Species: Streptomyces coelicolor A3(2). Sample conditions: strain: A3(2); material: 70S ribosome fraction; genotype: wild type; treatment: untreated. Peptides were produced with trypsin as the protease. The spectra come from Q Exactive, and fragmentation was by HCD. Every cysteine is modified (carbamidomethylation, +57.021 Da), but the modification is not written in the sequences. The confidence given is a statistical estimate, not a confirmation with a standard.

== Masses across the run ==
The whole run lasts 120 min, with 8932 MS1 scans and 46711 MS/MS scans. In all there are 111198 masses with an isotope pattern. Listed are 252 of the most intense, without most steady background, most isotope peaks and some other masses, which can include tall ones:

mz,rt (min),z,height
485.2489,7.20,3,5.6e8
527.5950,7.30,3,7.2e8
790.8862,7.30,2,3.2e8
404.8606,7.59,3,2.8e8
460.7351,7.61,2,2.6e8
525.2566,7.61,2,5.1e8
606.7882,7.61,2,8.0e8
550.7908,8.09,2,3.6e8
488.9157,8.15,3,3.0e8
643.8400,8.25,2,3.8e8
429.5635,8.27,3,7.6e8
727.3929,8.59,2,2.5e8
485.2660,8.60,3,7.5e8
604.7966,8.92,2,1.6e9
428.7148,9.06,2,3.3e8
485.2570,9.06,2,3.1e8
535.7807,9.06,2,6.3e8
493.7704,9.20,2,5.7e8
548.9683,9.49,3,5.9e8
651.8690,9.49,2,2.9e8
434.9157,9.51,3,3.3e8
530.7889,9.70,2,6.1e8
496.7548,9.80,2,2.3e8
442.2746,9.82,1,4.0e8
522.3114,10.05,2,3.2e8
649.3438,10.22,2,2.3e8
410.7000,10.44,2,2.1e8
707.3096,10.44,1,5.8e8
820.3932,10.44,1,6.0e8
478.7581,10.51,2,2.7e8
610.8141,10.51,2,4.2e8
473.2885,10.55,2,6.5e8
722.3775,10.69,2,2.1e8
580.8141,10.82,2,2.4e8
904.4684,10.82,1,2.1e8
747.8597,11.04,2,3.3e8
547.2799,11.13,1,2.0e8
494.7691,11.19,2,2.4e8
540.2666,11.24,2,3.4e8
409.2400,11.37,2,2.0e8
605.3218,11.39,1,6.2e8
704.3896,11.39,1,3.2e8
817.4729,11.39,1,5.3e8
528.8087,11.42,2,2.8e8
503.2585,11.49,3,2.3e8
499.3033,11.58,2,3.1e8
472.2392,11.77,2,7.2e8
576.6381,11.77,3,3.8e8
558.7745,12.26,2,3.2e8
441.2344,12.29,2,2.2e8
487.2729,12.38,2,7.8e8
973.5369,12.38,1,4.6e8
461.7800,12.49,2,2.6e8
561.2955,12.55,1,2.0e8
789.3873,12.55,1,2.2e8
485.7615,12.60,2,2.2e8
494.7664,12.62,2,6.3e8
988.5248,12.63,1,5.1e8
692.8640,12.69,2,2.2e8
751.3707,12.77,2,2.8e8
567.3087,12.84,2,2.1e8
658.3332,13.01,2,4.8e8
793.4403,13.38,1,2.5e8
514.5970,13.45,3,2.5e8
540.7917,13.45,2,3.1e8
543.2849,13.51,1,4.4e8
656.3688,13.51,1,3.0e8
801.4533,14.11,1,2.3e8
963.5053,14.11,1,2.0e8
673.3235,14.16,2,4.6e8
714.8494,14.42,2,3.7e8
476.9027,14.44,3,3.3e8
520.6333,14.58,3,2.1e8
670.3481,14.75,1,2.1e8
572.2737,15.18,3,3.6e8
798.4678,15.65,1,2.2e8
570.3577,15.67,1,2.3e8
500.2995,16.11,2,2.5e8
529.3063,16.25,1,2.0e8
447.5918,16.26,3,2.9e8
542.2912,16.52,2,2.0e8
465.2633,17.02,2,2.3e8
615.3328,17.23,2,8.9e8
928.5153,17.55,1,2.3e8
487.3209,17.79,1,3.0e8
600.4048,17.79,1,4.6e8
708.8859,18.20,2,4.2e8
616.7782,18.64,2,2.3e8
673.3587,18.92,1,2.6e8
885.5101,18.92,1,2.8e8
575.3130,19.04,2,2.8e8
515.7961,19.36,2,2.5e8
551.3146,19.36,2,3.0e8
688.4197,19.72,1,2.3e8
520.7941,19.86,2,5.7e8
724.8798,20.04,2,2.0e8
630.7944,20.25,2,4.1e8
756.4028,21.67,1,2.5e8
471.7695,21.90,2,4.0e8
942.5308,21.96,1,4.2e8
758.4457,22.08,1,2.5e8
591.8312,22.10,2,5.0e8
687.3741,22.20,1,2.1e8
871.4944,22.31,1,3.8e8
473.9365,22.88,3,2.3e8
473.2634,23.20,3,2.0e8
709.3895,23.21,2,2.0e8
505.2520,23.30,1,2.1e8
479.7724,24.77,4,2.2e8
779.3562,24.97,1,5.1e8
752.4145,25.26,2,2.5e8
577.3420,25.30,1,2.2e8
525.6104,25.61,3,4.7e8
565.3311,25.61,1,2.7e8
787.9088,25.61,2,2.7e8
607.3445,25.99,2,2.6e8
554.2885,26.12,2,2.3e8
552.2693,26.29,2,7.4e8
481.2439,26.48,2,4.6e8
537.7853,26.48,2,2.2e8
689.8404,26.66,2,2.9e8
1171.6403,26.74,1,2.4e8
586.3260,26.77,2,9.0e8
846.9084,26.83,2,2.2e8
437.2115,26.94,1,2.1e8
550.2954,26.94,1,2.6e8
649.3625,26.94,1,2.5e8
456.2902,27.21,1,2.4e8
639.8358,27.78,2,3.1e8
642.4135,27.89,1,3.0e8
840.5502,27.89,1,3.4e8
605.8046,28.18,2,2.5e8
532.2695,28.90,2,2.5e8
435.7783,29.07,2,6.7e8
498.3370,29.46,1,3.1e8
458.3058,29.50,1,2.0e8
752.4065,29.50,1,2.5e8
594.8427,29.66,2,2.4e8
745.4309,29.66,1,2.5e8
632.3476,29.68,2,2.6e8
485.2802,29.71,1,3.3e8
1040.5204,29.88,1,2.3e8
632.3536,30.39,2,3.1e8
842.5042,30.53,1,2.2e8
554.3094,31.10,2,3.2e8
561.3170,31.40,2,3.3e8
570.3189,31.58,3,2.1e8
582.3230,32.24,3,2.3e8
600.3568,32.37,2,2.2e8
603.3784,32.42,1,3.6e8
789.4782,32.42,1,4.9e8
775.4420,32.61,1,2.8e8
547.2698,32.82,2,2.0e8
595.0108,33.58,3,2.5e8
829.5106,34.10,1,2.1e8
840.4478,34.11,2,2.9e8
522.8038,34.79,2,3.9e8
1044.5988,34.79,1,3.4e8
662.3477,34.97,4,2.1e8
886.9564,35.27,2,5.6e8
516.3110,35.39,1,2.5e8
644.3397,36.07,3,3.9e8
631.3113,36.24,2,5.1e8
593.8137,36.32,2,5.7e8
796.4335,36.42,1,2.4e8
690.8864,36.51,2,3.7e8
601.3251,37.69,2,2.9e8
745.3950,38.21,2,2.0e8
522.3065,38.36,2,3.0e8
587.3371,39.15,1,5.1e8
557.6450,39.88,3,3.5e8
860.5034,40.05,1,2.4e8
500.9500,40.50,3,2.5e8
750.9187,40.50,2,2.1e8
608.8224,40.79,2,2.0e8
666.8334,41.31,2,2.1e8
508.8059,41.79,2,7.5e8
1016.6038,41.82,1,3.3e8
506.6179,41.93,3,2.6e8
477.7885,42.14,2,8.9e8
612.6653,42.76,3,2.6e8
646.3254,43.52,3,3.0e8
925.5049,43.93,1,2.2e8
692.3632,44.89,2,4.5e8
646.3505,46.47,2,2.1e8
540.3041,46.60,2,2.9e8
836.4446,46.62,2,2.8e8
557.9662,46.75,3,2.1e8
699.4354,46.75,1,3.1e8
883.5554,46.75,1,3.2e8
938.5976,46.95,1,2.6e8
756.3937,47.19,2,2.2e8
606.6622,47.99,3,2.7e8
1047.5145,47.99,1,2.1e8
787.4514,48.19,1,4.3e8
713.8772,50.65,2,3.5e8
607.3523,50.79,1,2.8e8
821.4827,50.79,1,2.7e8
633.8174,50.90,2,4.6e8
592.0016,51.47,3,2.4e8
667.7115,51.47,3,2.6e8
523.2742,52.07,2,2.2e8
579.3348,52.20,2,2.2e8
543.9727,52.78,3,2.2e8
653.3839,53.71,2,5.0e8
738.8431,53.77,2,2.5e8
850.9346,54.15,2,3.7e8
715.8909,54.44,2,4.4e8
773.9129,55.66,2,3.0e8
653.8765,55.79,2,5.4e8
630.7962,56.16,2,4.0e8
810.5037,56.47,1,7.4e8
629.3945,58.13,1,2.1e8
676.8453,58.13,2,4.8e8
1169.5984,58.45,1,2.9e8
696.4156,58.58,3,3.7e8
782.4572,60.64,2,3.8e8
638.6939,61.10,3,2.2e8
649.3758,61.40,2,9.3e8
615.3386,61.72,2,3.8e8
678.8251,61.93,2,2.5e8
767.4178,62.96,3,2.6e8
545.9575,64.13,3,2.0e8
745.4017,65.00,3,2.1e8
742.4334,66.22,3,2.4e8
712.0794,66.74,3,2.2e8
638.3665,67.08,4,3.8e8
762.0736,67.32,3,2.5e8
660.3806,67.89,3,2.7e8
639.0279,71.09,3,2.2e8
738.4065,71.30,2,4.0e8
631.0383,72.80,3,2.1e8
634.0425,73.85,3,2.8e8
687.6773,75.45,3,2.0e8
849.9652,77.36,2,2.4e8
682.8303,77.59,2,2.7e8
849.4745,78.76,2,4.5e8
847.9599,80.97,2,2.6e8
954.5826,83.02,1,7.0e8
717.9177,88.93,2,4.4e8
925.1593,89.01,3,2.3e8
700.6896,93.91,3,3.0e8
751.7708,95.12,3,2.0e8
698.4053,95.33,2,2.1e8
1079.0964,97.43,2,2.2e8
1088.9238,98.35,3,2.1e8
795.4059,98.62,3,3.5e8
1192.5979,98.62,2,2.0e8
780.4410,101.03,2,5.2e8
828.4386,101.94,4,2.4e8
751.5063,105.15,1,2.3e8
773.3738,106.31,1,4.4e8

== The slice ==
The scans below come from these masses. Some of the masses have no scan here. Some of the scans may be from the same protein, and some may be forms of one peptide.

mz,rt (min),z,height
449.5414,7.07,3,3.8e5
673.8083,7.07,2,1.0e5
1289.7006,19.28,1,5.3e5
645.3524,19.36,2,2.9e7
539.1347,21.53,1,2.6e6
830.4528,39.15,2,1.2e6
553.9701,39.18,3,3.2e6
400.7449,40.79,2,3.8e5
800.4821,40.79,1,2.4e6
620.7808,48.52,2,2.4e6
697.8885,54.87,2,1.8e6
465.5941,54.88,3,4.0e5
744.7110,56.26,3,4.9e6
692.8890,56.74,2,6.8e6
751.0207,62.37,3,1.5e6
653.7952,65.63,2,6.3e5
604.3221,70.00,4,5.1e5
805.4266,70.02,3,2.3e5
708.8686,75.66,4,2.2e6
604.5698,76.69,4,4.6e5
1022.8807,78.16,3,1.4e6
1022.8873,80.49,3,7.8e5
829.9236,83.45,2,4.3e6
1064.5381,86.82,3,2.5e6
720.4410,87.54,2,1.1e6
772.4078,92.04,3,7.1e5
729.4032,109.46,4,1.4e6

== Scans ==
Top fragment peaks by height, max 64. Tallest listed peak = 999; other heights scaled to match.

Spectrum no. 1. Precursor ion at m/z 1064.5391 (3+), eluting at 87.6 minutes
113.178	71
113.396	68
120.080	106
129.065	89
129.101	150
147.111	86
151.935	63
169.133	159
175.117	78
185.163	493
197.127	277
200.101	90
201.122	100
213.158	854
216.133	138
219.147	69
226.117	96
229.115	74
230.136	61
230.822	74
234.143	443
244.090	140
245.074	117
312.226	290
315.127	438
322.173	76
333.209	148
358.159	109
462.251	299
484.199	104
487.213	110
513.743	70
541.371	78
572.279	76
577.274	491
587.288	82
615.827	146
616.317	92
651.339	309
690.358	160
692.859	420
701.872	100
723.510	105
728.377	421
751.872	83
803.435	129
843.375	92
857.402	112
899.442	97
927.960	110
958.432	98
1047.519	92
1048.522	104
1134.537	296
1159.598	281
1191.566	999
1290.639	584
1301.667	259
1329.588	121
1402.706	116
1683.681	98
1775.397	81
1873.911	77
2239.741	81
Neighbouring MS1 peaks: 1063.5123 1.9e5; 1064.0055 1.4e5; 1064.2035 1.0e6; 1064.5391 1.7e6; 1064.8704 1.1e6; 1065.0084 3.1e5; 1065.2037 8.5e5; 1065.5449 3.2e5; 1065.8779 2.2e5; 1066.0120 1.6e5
Peptide: unidentified
Some peaks fit a peptide that may have been co-isolated: VLVFATGDRAEAATAAGADIVGSDELIDEVSK, charge 3, m/z 1064.20; its peaks: y1+ 147.11, b2+ 213.16, y2+ 234.14, b3+ 312.23, b8+ 803.44, y9+ 1047.52, y11+ 1191.57, y12+ 1290.64

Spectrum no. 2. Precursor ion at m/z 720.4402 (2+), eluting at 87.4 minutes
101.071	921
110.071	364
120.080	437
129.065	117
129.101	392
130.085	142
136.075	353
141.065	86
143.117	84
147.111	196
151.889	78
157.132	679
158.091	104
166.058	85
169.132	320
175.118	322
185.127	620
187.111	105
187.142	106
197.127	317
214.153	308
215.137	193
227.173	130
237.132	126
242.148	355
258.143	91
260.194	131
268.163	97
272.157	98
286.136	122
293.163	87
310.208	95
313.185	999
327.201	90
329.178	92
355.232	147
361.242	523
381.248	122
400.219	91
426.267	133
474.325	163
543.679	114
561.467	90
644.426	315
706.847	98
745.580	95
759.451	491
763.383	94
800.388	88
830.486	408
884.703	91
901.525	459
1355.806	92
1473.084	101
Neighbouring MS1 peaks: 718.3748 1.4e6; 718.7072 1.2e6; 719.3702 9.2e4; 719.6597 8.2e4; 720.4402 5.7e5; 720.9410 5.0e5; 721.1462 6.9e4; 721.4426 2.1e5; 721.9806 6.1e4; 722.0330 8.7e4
Peptide: ALQLLAAN[Deamidated]GIITLK
Conf.: 0.99
Source protein: Lipoprotein (SCO1557, Q9L1C5)
Assignments:
| m/z | ion |
|---|---|
| 147.11 | y1+ |
| 260.19 | y2+ |
| 361.24 | y3+ |
| 474.33 | y4+ |
| 644.43 | y6+ |
| 759.45 | y7+ |
| 830.49 | y8+ |
| 901.53 | y9+ |
| 185.13 | b2+ |
| 313.19 | b3+ |
| 426.27 | b4+ |
| 129.10 | y1-H2O+ |
| 130.09 | y1-NH3+ |
| 157.13 | a2+ |
| 187.14 | int(IT-CO) |
| 197.13 | int(IT-H2O) |
| 214.15 | int(LQ-CO) |
| 215.14 | int(IT) |
| 227.17 | int(LL) |
| 242.15 | int(LQ) |
| 286.14 | int(N[Deamidated]GI) |
| 355.23 | int(LQL) |
| 101.07 | imm(Q) |

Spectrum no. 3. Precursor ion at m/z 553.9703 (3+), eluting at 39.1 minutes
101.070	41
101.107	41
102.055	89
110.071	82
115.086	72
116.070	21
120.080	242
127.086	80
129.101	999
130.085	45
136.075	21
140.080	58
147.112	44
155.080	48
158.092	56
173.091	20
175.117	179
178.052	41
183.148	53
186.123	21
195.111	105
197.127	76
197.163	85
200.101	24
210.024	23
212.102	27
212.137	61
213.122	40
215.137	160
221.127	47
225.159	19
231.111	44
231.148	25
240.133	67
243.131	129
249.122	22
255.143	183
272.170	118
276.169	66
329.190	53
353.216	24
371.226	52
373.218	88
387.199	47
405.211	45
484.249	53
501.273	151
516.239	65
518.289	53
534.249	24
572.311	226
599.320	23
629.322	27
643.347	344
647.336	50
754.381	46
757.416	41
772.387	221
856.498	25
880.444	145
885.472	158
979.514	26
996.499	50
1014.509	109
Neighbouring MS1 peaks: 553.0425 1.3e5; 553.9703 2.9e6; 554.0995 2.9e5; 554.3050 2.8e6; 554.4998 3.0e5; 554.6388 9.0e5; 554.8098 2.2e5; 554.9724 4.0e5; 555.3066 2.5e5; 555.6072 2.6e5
Peptide: KLEFKELEAAQTPR
Conf.: 0.99
Source protein: Lipoprotein (SCO1557, Q9L1C5)
Assignments:
| m/z | ion |
|---|---|
| 175.12 | y1+ |
| 272.17 | y2+ |
| 373.22 | y3+ |
| 501.27 | y4+ |
| 572.31 | y5+ |
| 643.35 | y6+ |
| 772.39 | y7+ |
| 885.47 | y8+ |
| 1014.51 | y9+ |
| 371.23 | b3+ |
| 518.29 | b4+ |
| 158.09 | y1-NH3+ |
| 255.14 | y2-NH3+ |
| 484.25 | y4-NH3+ |
| 754.38 | y7-H2O+ |
| 996.50 | y9-H2O+ |
| 225.16 | b2-NH3+ |
| 353.22 | b3-H2O+ |
| 757.42 | b6-H2O+ |
| 101.11 | a1+ |
| 200.10 | int(AQ) |
| 215.14 | int(LE-CO) |
| 243.13 | int(LE) |
| 276.17 | int(FK) |
| 387.20 | int(EFK-H2O) |
| 405.21 | int(EFK) |
| 534.25 | int(EFKE) |
| 101.07 | imm(Q) |
| 102.06 | imm(E) |
| 120.08 | imm(F) |

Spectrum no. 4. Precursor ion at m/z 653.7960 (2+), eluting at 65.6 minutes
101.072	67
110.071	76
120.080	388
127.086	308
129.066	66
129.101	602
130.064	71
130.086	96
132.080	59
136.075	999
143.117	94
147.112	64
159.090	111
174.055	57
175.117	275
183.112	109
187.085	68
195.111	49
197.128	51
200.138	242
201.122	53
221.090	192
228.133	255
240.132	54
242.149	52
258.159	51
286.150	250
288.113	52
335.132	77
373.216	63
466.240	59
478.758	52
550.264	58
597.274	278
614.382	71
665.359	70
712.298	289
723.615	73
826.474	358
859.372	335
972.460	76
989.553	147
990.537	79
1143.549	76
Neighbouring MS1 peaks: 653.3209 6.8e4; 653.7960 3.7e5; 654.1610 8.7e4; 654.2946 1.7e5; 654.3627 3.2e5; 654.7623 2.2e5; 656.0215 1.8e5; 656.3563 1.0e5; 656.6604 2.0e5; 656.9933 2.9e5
Peptide: YGNLFDMYQR
Conf.: 0.99
Source protein: succinate dehydrogenase (SCO0923, Q9RCY7)
Assignments:
| m/z | ion |
|---|---|
| 175.12 | y1+ |
| 466.24 | y3+ |
| 597.27 | y4+ |
| 712.30 | y5+ |
| 859.37 | y6+ |
| 972.46 | y7+ |
| 221.09 | b2+ |
| 335.13 | b3+ |
| 286.15 | y2-NH3+ |
| 200.14 | int(NL-CO) |
| 228.13 | int(NL) |
| 101.07 | imm(Q) |
| 120.08 | imm(F) |
| 136.08 | imm(Y) |

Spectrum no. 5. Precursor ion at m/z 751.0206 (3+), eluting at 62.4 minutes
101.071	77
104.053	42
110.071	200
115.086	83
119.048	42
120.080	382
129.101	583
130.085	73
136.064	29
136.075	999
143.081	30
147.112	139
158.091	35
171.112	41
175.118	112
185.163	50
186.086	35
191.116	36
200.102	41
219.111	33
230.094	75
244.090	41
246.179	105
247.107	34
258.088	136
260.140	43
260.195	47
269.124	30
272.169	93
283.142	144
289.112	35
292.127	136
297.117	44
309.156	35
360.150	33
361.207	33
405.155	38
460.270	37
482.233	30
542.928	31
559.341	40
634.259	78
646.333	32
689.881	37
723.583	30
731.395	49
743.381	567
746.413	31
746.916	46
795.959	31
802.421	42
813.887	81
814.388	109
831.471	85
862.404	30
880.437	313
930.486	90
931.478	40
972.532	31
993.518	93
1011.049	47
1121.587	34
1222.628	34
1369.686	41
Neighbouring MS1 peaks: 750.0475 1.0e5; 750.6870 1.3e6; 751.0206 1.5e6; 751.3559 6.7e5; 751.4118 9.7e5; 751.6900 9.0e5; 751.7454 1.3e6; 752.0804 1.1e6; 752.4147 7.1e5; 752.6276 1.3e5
Peptide: GAYFANPCFTQIHPTCIPR isolated at M+1
Conf.: 0.98
Source protein: succinate dehydrogenase (SCO0923, Q9RCY7)
Assignments:
| m/z | ion |
|---|---|
| 175.12 | y1+ |
| 272.17 | y2+ |
| 646.33 | y5+ |
| 743.38 | y6+ |
| 880.44 | y7+ |
| 993.52 | y8+ |
| 1121.59 | y9+ |
| 1222.63 | y10+ |
| 1369.69 | y11+ |
| 813.89 | y13++ |
| 292.13 | b3+ |
| 158.09 | y1-NH3+ |
| 862.40 | y14-NH3++ |
| 101.07 | a2+ |
| 186.09 | int(AN) |
| 191.12 | int(FA-CO) |
| 219.11 | int(FA) |
| 230.09 | int(PC-CO) |
| 258.09 | int(PC) |
| 405.16 | int(PCF) |
| 634.26 | int(PCFTQ) |
| 110.07 | imm(H) |
| 120.08 | imm(F) |
| 136.08 | imm(Y) |
| 814.39 | y13++ M+1 |

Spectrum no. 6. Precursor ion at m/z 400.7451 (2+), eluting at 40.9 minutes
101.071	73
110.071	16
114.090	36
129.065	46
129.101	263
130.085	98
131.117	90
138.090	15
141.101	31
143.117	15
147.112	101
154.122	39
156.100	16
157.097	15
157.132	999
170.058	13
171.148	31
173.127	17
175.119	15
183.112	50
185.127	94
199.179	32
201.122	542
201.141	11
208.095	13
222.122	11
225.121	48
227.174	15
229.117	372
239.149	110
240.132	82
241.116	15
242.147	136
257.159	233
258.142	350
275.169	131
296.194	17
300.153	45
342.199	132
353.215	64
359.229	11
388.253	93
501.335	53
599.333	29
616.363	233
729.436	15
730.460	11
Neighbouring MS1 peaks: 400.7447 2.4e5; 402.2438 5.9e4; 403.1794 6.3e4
Peptide: AIDLLQK
Conf.: 0.99
Source protein: BldKD, putative ABC transporter intracellular ATPase subunit (bldKD, Q93IU0)
Assignments:
| m/z | ion |
|---|---|
| 147.11 | y1+ |
| 275.17 | y2+ |
| 388.25 | y3+ |
| 501.34 | y4+ |
| 616.36 | y5+ |
| 185.13 | b2+ |
| 300.15 | b3+ |
| 129.10 | y1-H2O+ |
| 130.09 | y1-NH3+ |
| 257.16 | y2-H2O+ |
| 258.14 | y2-NH3+ |
| 599.33 | y5-NH3+ |
| 157.13 | a2+ |
| 199.18 | int(LL-CO) |
| 201.12 | int(ID-CO) |
| 227.17 | int(LL) |
| 229.12 | int(ID) |
| 242.15 | int(LQ) |
| 342.20 | int(IDL) |
| 101.07 | imm(Q) |

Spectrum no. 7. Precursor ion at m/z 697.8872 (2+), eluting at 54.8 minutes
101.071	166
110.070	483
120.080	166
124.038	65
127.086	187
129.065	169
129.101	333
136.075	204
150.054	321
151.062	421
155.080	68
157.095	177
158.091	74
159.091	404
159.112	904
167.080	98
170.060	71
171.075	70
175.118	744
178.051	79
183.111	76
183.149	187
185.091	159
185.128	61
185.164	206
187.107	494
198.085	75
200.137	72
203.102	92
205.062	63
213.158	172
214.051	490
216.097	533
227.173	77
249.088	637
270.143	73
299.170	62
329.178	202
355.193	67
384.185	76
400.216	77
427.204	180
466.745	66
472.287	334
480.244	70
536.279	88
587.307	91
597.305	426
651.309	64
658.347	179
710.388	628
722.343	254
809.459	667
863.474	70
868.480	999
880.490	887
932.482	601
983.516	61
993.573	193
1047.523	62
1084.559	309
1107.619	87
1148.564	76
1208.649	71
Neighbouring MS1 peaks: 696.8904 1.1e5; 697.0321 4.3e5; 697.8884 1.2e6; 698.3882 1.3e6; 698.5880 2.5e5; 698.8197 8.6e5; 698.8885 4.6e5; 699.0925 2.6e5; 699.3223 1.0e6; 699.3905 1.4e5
Peptide: SVTNLAVLGLHDR
Conf.: 0.99
Source protein: BldKD, putative ABC transporter intracellular ATPase subunit (bldKD, Q93IU0)
Assignments:
| m/z | ion |
|---|---|
| 175.12 | y1+ |
| 427.20 | y3+ |
| 597.31 | y5+ |
| 710.39 | y6+ |
| 809.46 | y7+ |
| 880.49 | y8+ |
| 993.57 | y9+ |
| 1107.62 | y10+ |
| 1208.65 | y11+ |
| 187.11 | b2+ |
| 158.09 | y1-NH3+ |
| 863.47 | y8-NH3+ |
| 270.14 | b3-H2O+ |
| 384.19 | b4-H2O+ |
| 159.11 | a2+ |
| 299.17 | int(NLA) |
| 329.18 | int(TNL) |
| 400.22 | int(TNLA) |
| 110.07 | imm(H) |
Likely co-fragmented peptide: TM[Oxidation]TDPIADM[Oxidation]LTR, charge 2, m/z 698.82; its peaks: b2+ 249.09, y4+ 536.28, y5+ 651.31, y6+ 722.34, y8+ 932.48

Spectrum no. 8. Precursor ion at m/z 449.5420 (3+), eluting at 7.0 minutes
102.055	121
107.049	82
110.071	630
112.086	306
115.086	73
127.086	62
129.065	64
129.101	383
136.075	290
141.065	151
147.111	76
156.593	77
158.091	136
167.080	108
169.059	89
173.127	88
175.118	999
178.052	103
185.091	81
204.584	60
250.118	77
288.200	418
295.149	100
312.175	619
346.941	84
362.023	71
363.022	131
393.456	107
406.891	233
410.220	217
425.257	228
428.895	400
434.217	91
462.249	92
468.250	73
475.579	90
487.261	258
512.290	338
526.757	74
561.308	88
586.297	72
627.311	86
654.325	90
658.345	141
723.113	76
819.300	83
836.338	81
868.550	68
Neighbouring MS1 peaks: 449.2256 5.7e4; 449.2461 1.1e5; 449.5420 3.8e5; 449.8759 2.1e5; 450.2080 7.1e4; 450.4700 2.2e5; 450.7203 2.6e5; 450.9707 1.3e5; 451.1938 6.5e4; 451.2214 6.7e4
Peptide: NYRNDGDSIHR
Conf.: 0.99
Source protein: succinate dehydrogenase (SCO0923, Q9RCY7)
Assignments:
| m/z | ion |
|---|---|
| 175.12 | y1+ |
| 312.18 | y2+ |
| 156.59 | y2++ |
| 425.26 | y3+ |
| 512.29 | y4+ |
| 627.31 | y5+ |
| 434.22 | b3+ |
| 158.09 | y1-NH3+ |
| 295.15 | y2-NH3+ |
| 526.76 | y9-NH3++ |
| 250.12 | a2+ |
| 110.07 | imm(H) |
| 112.09 | imm(R-NH3) |
| 136.08 | imm(Y) |

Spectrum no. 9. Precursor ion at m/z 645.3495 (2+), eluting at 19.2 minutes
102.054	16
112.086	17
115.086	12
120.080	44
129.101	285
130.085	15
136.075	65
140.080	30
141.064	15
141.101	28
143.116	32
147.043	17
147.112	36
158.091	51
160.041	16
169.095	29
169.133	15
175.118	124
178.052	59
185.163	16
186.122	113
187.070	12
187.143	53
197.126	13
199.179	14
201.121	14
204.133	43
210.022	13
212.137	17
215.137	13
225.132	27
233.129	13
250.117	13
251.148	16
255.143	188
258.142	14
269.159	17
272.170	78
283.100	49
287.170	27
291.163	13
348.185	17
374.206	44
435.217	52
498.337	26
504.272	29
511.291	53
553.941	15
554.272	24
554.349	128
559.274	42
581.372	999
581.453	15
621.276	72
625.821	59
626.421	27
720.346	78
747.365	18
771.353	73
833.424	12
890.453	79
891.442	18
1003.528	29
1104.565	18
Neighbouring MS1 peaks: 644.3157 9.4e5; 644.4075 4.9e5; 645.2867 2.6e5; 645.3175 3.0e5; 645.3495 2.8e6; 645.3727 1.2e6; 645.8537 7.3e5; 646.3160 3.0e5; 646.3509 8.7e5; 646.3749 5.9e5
Peptide: GKTLGIVGESGSGK
Conf.: 0.90
Source protein: BldKD, putative ABC transporter intracellular ATPase subunit (bldKD, Q93IU0)
Assignments:
| m/z | ion |
|---|---|
| 147.11 | y1+ |
| 204.13 | y2+ |
| 291.16 | y3+ |
| 348.19 | y4+ |
| 435.22 | y5+ |
| 621.28 | y7+ |
| 720.35 | y8+ |
| 833.42 | y9+ |
| 890.45 | y10+ |
| 1003.53 | y11+ |
| 186.12 | b2+ |
| 287.17 | b3+ |
| 129.10 | y1-H2O+ |
| 130.09 | y1-NH3+ |
| 169.10 | b2-NH3+ |
| 269.16 | b3-H2O+ |
| 102.05 | imm(E) |

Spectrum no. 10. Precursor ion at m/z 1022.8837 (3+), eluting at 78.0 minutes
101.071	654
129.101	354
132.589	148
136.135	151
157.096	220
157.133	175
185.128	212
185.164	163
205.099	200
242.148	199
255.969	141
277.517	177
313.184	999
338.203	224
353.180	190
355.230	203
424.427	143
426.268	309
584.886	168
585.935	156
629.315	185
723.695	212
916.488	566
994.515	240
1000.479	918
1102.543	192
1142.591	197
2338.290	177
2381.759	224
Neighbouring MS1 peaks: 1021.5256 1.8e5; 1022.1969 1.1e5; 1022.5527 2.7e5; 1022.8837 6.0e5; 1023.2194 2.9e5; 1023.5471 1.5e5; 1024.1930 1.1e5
Peptide: ALQLLAANGIITLKDGAGTAATPSDITENPK isolated at M+2
Conf.: 0.40
Other possibilities: ALQLLAAN[Deamidated]GIITLKDGAGTAATPSDITENPK isolated at M+1 0.15; anything else 0.45
Either deamidation, or the instrument picked a heavier isotope.
Source protein: Lipoprotein (SCO1557, Q9L1C5), if the peptide is right
Assignments, assuming the first:
| m/z | ion |
|---|---|
| 1000.48 | y9+ |
| 185.13 | b2+ |
| 313.18 | b3+ |
| 426.27 | b4+ |
| 129.10 | y1-H2O+ |
| 157.13 | a2+ |
| 101.07 | imm(Q) |

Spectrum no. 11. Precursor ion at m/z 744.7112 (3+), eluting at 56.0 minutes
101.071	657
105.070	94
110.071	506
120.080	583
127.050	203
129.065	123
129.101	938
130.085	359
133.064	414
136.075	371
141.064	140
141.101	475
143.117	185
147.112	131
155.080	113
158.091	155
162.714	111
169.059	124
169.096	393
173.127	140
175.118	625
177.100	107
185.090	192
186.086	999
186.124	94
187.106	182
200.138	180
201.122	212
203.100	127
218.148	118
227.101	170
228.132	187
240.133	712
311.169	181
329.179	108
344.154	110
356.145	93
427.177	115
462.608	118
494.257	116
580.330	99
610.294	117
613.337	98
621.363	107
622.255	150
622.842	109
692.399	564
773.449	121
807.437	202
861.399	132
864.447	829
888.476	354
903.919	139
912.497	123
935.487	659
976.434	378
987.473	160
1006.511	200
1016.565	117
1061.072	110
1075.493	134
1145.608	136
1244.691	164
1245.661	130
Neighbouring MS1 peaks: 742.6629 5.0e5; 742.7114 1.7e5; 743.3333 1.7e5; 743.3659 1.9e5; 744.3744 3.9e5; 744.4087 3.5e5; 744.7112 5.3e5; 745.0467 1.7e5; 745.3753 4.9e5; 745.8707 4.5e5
Peptide: TTQTKPEEAPAAAAGDAFLSVR isolated at M+1
Conf.: 0.90
Source protein: BldKD, putative ABC transporter intracellular ATPase subunit (bldKD, Q93IU0)
Assignments:
| m/z | ion |
|---|---|
| 175.12 | y1+ |
| 621.36 | y5+ |
| 692.40 | y6+ |
| 807.44 | y7+ |
| 864.45 | y8+ |
| 935.49 | y9+ |
| 1245.66 | y13+ |
| 203.10 | b2+ |
| 329.18 | b6++ |
| 158.09 | y1-NH3+ |
| 1006.51 | y20-NH3++ |
| 185.09 | b2-H2O+ |
| 240.13 | int(APA) |
| 311.17 | int(APAA) |
| 356.15 | int(PEE) |
| 427.18 | int(PEEA) |
| 101.07 | imm(Q) |
| 120.08 | imm(F) |

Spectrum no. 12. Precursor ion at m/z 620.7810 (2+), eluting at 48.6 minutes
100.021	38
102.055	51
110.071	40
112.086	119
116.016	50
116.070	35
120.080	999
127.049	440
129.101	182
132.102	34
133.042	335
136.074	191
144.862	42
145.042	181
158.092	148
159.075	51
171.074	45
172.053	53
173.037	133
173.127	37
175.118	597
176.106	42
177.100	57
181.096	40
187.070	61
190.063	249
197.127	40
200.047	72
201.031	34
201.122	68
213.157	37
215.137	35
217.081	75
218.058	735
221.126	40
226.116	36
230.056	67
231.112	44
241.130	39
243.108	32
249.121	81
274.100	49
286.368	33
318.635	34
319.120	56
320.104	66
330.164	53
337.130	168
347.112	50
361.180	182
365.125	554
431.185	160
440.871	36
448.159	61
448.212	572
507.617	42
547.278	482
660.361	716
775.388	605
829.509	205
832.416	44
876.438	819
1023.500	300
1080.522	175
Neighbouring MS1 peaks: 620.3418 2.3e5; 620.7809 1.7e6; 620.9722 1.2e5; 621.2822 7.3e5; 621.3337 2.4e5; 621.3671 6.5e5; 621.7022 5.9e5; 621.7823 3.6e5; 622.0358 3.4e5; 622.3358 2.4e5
Peptide: CGFTDLVSGER
Conf.: 0.99
Source protein: BldKD, putative ABC transporter intracellular ATPase subunit (bldKD, Q93IU0)
Assignments:
| m/z | ion |
|---|---|
| 175.12 | y1+ |
| 361.18 | y3+ |
| 448.21 | y4+ |
| 547.28 | y5+ |
| 660.36 | y6+ |
| 775.39 | y7+ |
| 876.44 | y8+ |
| 1023.50 | y9+ |
| 1080.52 | y10+ |
| 218.06 | b2+ |
| 365.13 | b3+ |
| 158.09 | y1-NH3+ |
| 431.19 | y4-NH3+ |
| 200.05 | b2-H2O+ |
| 347.11 | b3-H2O+ |
| 448.16 | b4-H2O+ |
| 133.04 | a1+ |
| 190.06 | a2+ |
| 337.13 | a3+ |
| 159.08 | int(GE-CO) |
| 187.07 | int(GE) |
| 213.16 | int(LV) |
| 217.08 | int(TD) |
| 221.13 | int(FT-CO) |
| 231.11 | int(FT-H2O) |
| 249.12 | int(FT) |
| 274.10 | int(SGE) |
| 330.16 | int(TDL) |
| 102.06 | imm(E) |
| 112.09 | imm(R-NH3) |
| 120.08 | imm(F) |

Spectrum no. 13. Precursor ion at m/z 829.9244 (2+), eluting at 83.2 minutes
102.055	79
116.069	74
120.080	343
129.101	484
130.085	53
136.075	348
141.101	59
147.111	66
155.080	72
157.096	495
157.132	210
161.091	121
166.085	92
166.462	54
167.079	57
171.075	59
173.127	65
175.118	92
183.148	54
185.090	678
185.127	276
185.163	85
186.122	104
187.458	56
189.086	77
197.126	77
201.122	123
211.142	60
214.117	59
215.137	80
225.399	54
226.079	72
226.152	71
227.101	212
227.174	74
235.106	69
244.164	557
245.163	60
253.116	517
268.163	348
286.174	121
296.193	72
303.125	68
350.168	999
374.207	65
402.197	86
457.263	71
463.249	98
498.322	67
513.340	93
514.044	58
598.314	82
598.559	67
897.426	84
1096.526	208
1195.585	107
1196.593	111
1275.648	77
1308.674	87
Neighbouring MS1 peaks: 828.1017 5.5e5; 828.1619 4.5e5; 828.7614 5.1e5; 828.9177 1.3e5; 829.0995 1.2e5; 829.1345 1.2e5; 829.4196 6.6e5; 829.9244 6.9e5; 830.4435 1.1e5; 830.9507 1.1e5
Peptide: KFIEDTYAGAVLPSF isolated at M+1
Conf.: 0.90
Source protein: Lipoprotein (SCO1557, Q9L1C5)
Assignments:
| m/z | ion |
|---|---|
| 166.09 | y1+ |
| 253.12 | y2+ |
| 350.17 | y3+ |
| 463.25 | y4+ |
| 897.43 | b7+ |
| 1096.53 | b10+ |
| 1195.59 | b11+ |
| 1308.67 | b12+ |
| 235.11 | y2-H2O+ |
| 102.06 | imm(E) |
| 120.08 | imm(F) |
| 136.08 | imm(Y) |
| 1196.59 | b11+ M+1 |

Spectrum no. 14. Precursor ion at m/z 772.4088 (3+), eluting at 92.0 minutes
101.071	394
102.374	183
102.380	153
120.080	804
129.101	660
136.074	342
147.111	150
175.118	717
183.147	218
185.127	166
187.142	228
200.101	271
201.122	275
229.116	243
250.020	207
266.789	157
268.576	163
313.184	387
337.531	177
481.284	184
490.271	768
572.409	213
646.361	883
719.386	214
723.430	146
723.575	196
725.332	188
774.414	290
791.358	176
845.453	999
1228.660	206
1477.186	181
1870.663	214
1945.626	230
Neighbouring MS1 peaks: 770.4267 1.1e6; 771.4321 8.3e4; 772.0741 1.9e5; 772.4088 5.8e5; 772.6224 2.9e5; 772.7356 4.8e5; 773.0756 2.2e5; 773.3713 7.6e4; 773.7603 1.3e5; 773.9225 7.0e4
Peptide: LAQISVEIIDQCVAQGVPFAR isolated at M+1
Conf.: 0.90
Source protein: succinate dehydrogenase (SCO0923, Q9RCY7)
Assignments:
| m/z | ion |
|---|---|
| 175.12 | y1+ |
| 490.27 | y4+ |
| 646.36 | y6+ |
| 774.41 | y7+ |
| 845.45 | y8+ |
| 185.13 | b2+ |
| 313.18 | b3+ |
| 200.10 | int(AQ) |
| 201.12 | int(IS) |
| 229.12 | int(VE) |
| 101.07 | imm(Q) |
| 120.08 | imm(F) |

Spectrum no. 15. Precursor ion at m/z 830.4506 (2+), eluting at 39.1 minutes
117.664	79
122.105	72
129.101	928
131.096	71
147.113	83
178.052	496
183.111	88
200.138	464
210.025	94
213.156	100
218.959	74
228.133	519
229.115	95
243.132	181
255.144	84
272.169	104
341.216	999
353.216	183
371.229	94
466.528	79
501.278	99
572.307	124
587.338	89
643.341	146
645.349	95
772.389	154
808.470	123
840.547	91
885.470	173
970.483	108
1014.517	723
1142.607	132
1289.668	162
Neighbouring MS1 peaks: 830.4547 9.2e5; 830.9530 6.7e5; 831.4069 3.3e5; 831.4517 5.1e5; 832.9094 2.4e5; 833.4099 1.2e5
Same neutral mass as scan 3, at another charge and at about the same time. Shared peaks include that scan's b3+, y2+, y4+, y5+, y6+, y7+, y8+ and y9+.
Peptide: KLEFKELEAAQTPR
Conf.: 0.99
Source protein: Lipoprotein (SCO1557, Q9L1C5)
Assignments:
| m/z | ion |
|---|---|
| 272.17 | y2+ |
| 501.28 | y4+ |
| 572.31 | y5+ |
| 643.34 | y6+ |
| 772.39 | y7+ |
| 885.47 | y8+ |
| 1014.52 | y9+ |
| 1142.61 | y10+ |
| 1289.67 | y11+ |
| 645.35 | y11++ |
| 371.23 | b3+ |
| 255.14 | y2-NH3+ |
| 353.22 | b3-H2O+ |

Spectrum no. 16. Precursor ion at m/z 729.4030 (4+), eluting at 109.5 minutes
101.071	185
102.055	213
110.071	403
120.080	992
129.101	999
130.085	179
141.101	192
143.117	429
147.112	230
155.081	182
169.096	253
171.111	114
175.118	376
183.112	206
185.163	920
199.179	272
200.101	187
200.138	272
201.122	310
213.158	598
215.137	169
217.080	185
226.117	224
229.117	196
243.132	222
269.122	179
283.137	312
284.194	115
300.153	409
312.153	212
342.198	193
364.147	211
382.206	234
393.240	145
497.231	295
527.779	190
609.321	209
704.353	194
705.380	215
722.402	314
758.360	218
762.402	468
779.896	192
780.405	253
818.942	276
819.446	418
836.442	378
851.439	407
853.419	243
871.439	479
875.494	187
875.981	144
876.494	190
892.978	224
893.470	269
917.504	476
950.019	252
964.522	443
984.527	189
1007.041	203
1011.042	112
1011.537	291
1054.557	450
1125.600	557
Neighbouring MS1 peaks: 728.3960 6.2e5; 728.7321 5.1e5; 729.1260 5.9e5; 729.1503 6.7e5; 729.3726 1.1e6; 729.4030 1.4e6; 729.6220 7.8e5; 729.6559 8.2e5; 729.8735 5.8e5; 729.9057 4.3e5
Peptide: unknown

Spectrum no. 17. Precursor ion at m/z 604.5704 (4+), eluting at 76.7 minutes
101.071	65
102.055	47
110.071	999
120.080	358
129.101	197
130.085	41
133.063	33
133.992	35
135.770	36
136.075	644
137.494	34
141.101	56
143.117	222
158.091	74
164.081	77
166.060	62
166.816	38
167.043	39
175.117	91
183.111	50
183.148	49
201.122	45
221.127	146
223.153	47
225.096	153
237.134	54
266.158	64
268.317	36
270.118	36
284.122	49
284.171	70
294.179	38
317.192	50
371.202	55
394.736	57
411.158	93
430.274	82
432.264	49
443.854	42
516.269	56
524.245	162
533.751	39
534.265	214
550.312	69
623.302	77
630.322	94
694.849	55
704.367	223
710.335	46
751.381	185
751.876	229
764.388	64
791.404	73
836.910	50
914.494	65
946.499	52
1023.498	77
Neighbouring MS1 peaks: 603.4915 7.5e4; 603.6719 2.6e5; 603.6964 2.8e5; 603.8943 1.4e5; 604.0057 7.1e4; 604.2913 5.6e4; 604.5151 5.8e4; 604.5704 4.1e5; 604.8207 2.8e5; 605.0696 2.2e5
Peptide: N[Deamidated]GTHIVSVVDVHLEPLGLYSHK
Conf.: 0.85
Other possibilities: anything else 0.15
Source protein: Lipoprotein (SCO1557, Q9L1C5)
Assignments:
| m/z | ion |
|---|---|
| 284.17 | y2+ |
| 371.20 | y3+ |
| 534.27 | y4+ |
| 704.37 | y6+ |
| 914.49 | y8+ |
| 946.50 | y17++ |
| 411.16 | b4+ |
| 524.25 | b5+ |
| 623.30 | b6+ |
| 710.34 | b7+ |
| 1023.50 | b10+ |
| 630.32 | b12++ |
| 751.38 | b14++ |
| 129.10 | y1-H2O+ |
| 130.09 | y1-NH3+ |
| 266.16 | y2-H2O+ |
| 791.40 | b8-H2O+ |
| 225.10 | int(SH) |
| 237.13 | int(VH) |
| 102.06 | imm(E) |
| 110.07 | imm(H) |
| 136.08 | imm(Y) |
| 751.88 | b14++ M+1 |

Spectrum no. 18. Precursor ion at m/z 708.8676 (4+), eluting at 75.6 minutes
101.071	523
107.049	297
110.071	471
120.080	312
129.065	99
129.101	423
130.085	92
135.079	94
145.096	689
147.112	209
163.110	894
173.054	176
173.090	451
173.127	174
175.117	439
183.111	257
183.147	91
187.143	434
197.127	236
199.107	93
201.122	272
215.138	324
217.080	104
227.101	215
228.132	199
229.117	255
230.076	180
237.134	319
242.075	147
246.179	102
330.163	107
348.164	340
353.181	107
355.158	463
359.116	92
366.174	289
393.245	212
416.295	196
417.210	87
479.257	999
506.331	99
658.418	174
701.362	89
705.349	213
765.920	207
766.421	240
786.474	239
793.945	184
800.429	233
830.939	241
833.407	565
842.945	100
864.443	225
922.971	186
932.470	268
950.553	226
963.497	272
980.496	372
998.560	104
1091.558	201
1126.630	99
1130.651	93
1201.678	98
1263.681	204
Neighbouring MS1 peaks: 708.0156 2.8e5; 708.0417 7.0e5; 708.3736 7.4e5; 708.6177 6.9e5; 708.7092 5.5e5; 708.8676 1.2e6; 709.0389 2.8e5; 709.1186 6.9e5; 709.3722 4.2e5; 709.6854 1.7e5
Peptide: TAIDGSITLDGQELTDASEKQLEKLR isolated at M+1
Conf.: 0.90
Source protein: BldKD, putative ABC transporter intracellular ATPase subunit (bldKD, Q93IU0)
Assignments:
| m/z | ion |
|---|---|
| 175.12 | y1+ |
| 416.30 | y3+ |
| 658.42 | y5+ |
| 786.47 | y6+ |
| 1130.65 | y9+ |
| 1201.68 | y10+ |
| 765.92 | y13++ |
| 922.97 | y16++ |
| 980.50 | y17++ |
| 173.09 | b2+ |
| 145.10 | a2+ |
| 101.07 | imm(Q) |
| 766.42 | y13++ M+1 |

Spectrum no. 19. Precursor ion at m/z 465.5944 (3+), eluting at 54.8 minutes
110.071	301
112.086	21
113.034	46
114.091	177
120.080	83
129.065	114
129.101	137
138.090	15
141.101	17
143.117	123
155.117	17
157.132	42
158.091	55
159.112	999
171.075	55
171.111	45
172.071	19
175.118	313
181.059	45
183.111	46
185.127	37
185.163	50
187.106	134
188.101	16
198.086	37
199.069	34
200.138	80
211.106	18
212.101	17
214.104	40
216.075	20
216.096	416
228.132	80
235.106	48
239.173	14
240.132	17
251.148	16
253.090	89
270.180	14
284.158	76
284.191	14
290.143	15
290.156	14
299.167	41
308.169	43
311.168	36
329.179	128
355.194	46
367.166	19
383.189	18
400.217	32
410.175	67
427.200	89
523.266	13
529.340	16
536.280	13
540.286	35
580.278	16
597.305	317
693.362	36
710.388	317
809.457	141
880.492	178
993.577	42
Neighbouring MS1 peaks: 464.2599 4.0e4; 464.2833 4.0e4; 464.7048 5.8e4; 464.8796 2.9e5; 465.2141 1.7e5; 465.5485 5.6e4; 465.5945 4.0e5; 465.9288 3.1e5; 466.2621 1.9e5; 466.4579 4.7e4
Same neutral mass as scan 7, in a different charge state and at about the same time. Recurring here: that scan's b2+, y1+, y3+, y5+, y6+, y7+, y8+ and y9+.
Peptide: SVTNLAVLGLHDR
Conf.: 0.99
Source protein: BldKD, putative ABC transporter intracellular ATPase subunit (bldKD, Q93IU0)
Assignments:
| m/z | ion |
|---|---|
| 175.12 | y1+ |
| 290.14 | y2+ |
| 427.20 | y3+ |
| 214.10 | y3++ |
| 540.29 | y4+ |
| 597.31 | y5+ |
| 710.39 | y6+ |
| 809.46 | y7+ |
| 880.49 | y8+ |
| 993.58 | y9+ |
| 187.11 | b2+ |
| 158.09 | y1-NH3+ |
| 410.18 | y3-NH3+ |
| 580.28 | y5-NH3+ |
| 693.36 | y6-NH3+ |
| 159.11 | a2+ |
| 143.12 | int(AV-CO) |
| 157.13 | int(LA-CO) |
| 171.11 | int(AV) |
| 185.13 | int(LA) |
| 188.10 | int(TN-CO) |
| 198.09 | int(TN-H2O) |
| 200.14 | int(NL-CO) |
| 216.10 | int(TN) |
| 228.13 | int(NL) |
| 251.15 | int(LH) |
| 253.09 | int(HD) |
| 270.18 | int(VLG) |
| 299.17 | int(NLA) |
| 308.17 | int(GLH) |
| 311.17 | int(TNL-H2O) |
| 329.18 | int(TNL) |
| 400.22 | int(TNLA) |
| 110.07 | imm(H) |
| 112.09 | imm(R-NH3) |

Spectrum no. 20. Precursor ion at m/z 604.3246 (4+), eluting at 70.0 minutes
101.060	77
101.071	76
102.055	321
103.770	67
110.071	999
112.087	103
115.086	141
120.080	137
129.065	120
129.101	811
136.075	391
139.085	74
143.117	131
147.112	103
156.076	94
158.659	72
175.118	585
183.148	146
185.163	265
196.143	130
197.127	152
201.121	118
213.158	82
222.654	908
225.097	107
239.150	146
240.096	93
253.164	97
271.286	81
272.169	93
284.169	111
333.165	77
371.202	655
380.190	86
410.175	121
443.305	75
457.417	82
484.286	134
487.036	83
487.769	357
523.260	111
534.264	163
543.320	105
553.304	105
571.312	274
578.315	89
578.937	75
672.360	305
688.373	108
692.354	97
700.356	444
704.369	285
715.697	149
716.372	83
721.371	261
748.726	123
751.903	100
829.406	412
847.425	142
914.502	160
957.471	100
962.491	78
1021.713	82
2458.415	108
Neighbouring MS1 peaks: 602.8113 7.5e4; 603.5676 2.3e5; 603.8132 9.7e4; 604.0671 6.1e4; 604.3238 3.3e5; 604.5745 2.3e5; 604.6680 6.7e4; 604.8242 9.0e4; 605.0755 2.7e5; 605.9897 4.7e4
Against scan 17, the neutral mass is about 0.98 Da lighter. Shared peaks include that scan's y2+, y3+, y4+, y6+ and y8+. Moved by the same mass: scan 17's b4+ to 410.18, b5+ to 523.26.
Peptide: NGTHIVSVVDVHLEPLGLYSHK
Conf.: 0.90
Source protein: Lipoprotein (SCO1557, Q9L1C5)
Assignments:
| m/z | ion |
|---|---|
| 147.11 | y1+ |
| 284.17 | y2+ |
| 371.20 | y3+ |
| 534.26 | y4+ |
| 704.37 | y6+ |
| 914.50 | y8+ |
| 410.18 | b4+ |
| 523.26 | b5+ |
| 129.10 | y1-H2O+ |
| 688.37 | y12-NH3++ |
| 380.19 | int(HLE) |
| 102.06 | imm(E) |
| 110.07 | imm(H) |
| 136.08 | imm(Y) |

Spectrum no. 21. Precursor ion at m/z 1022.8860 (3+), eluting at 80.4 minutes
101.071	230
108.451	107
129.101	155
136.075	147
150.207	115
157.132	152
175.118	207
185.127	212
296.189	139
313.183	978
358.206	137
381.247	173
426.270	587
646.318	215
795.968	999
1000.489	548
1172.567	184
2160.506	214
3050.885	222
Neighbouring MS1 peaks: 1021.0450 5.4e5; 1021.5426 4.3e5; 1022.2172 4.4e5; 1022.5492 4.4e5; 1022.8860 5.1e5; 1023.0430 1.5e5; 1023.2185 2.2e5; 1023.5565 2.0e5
Peptide: ALQLLAANGIITLKDGAGTAATPSDITENPK isolated at M+2
Conf.: 0.55
Other possibilities: anything else 0.45
Source protein: Lipoprotein (SCO1557, Q9L1C5), if the peptide is right
Assignments:
| m/z | ion |
|---|---|
| 358.21 | y3+ |
| 1000.49 | y9+ |
| 1172.57 | y11+ |
| 185.13 | b2+ |
| 313.18 | b3+ |
| 426.27 | b4+ |
| 129.10 | y1-H2O+ |
| 157.13 | a2+ |
| 101.07 | imm(Q) |

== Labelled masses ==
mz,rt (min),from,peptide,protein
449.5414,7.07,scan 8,NYRNDGDSIHR,succinate dehydrogenase (Q9RCY7)
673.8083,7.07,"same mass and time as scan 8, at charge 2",NYRNDGDSIHR,succinate dehydrogenase (Q9RCY7)
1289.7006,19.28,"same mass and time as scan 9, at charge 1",GKTLGIVGESGSGK,bldKD
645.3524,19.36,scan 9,GKTLGIVGESGSGK,bldKD
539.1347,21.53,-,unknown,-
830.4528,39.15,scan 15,KLEFKELEAAQTPR,Lipoprotein (Q9L1C5)
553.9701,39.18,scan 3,KLEFKELEAAQTPR,Lipoprotein (Q9L1C5)
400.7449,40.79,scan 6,AIDLLQK,bldKD
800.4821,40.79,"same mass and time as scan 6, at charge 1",AIDLLQK,bldKD
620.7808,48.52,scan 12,CGFTDLVSGER,bldKD
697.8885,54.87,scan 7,SVTNLAVLGLHDR,bldKD
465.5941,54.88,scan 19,SVTNLAVLGLHDR,bldKD
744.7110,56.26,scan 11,TTQTKPEEAPAAAAGDAFLSVR isolated at M+1,bldKD
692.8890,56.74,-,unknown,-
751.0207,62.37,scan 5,GAYFANPCFTQIHPTCIPR isolated at M+1,succinate dehydrogenase (Q9RCY7)
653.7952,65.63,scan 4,YGNLFDMYQR,succinate dehydrogenase (Q9RCY7)
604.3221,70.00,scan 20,NGTHIVSVVDVHLEPLGLYSHK,Lipoprotein (Q9L1C5)
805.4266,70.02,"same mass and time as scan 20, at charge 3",NGTHIVSVVDVHLEPLGLYSHK,Lipoprotein (Q9L1C5)
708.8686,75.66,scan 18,TAIDGSITLDGQELTDASEKQLEKLR isolated at M+1,bldKD
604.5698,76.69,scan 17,N[Deamidated]GTHIVSVVDVHLEPLGLYSHK,Lipoprotein (Q9L1C5)
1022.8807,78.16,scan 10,ALQLLAANGIITLKDGAGTAATPSDITENPK isolated at M+2 (only a guess),"Lipoprotein (Q9L1C5), if the peptide is right"
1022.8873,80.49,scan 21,ALQLLAANGIITLKDGAGTAATPSDITENPK isolated at M+2 (uncertain),"Lipoprotein (Q9L1C5), if the peptide is right"
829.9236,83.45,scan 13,KFIEDTYAGAVLPSF isolated at M+1,Lipoprotein (Q9L1C5)
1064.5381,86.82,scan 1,unknown,-
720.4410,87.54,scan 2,ALQLLAAN[Deamidated]GIITLK,Lipoprotein (Q9L1C5)
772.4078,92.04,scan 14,LAQISVEIIDQCVAQGVPFAR isolated at M+1,succinate dehydrogenase (Q9RCY7)
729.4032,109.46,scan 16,unknown,-

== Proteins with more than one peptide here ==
- Scans 2, 3, 13, 15, 17 and 20: 4 peptides of Lipoprotein (SCO1557, Q9L1C5). These scans cover residues 104-125, 150-163, 181-194 and 261-275 of its 275 residues. Scans 10 and 21 may belong here too.
- Scans 4, 5, 8 and 14: 4 peptides of succinate dehydrogenase (SCO0923, Q9RCY7). These scans cover residues 96-106, 127-147, 265-283 and 385-394 of its 649 residues.
- Scans 6, 7, 9, 11, 12, 18 and 19: 6 peptides of BldKD, putative ABC transporter intracellular ATPase subunit (bldKD, Q93IU0). These scans cover residues 2-23, 49-75, 78-103, 147-153 and 307-317 of its 353 residues.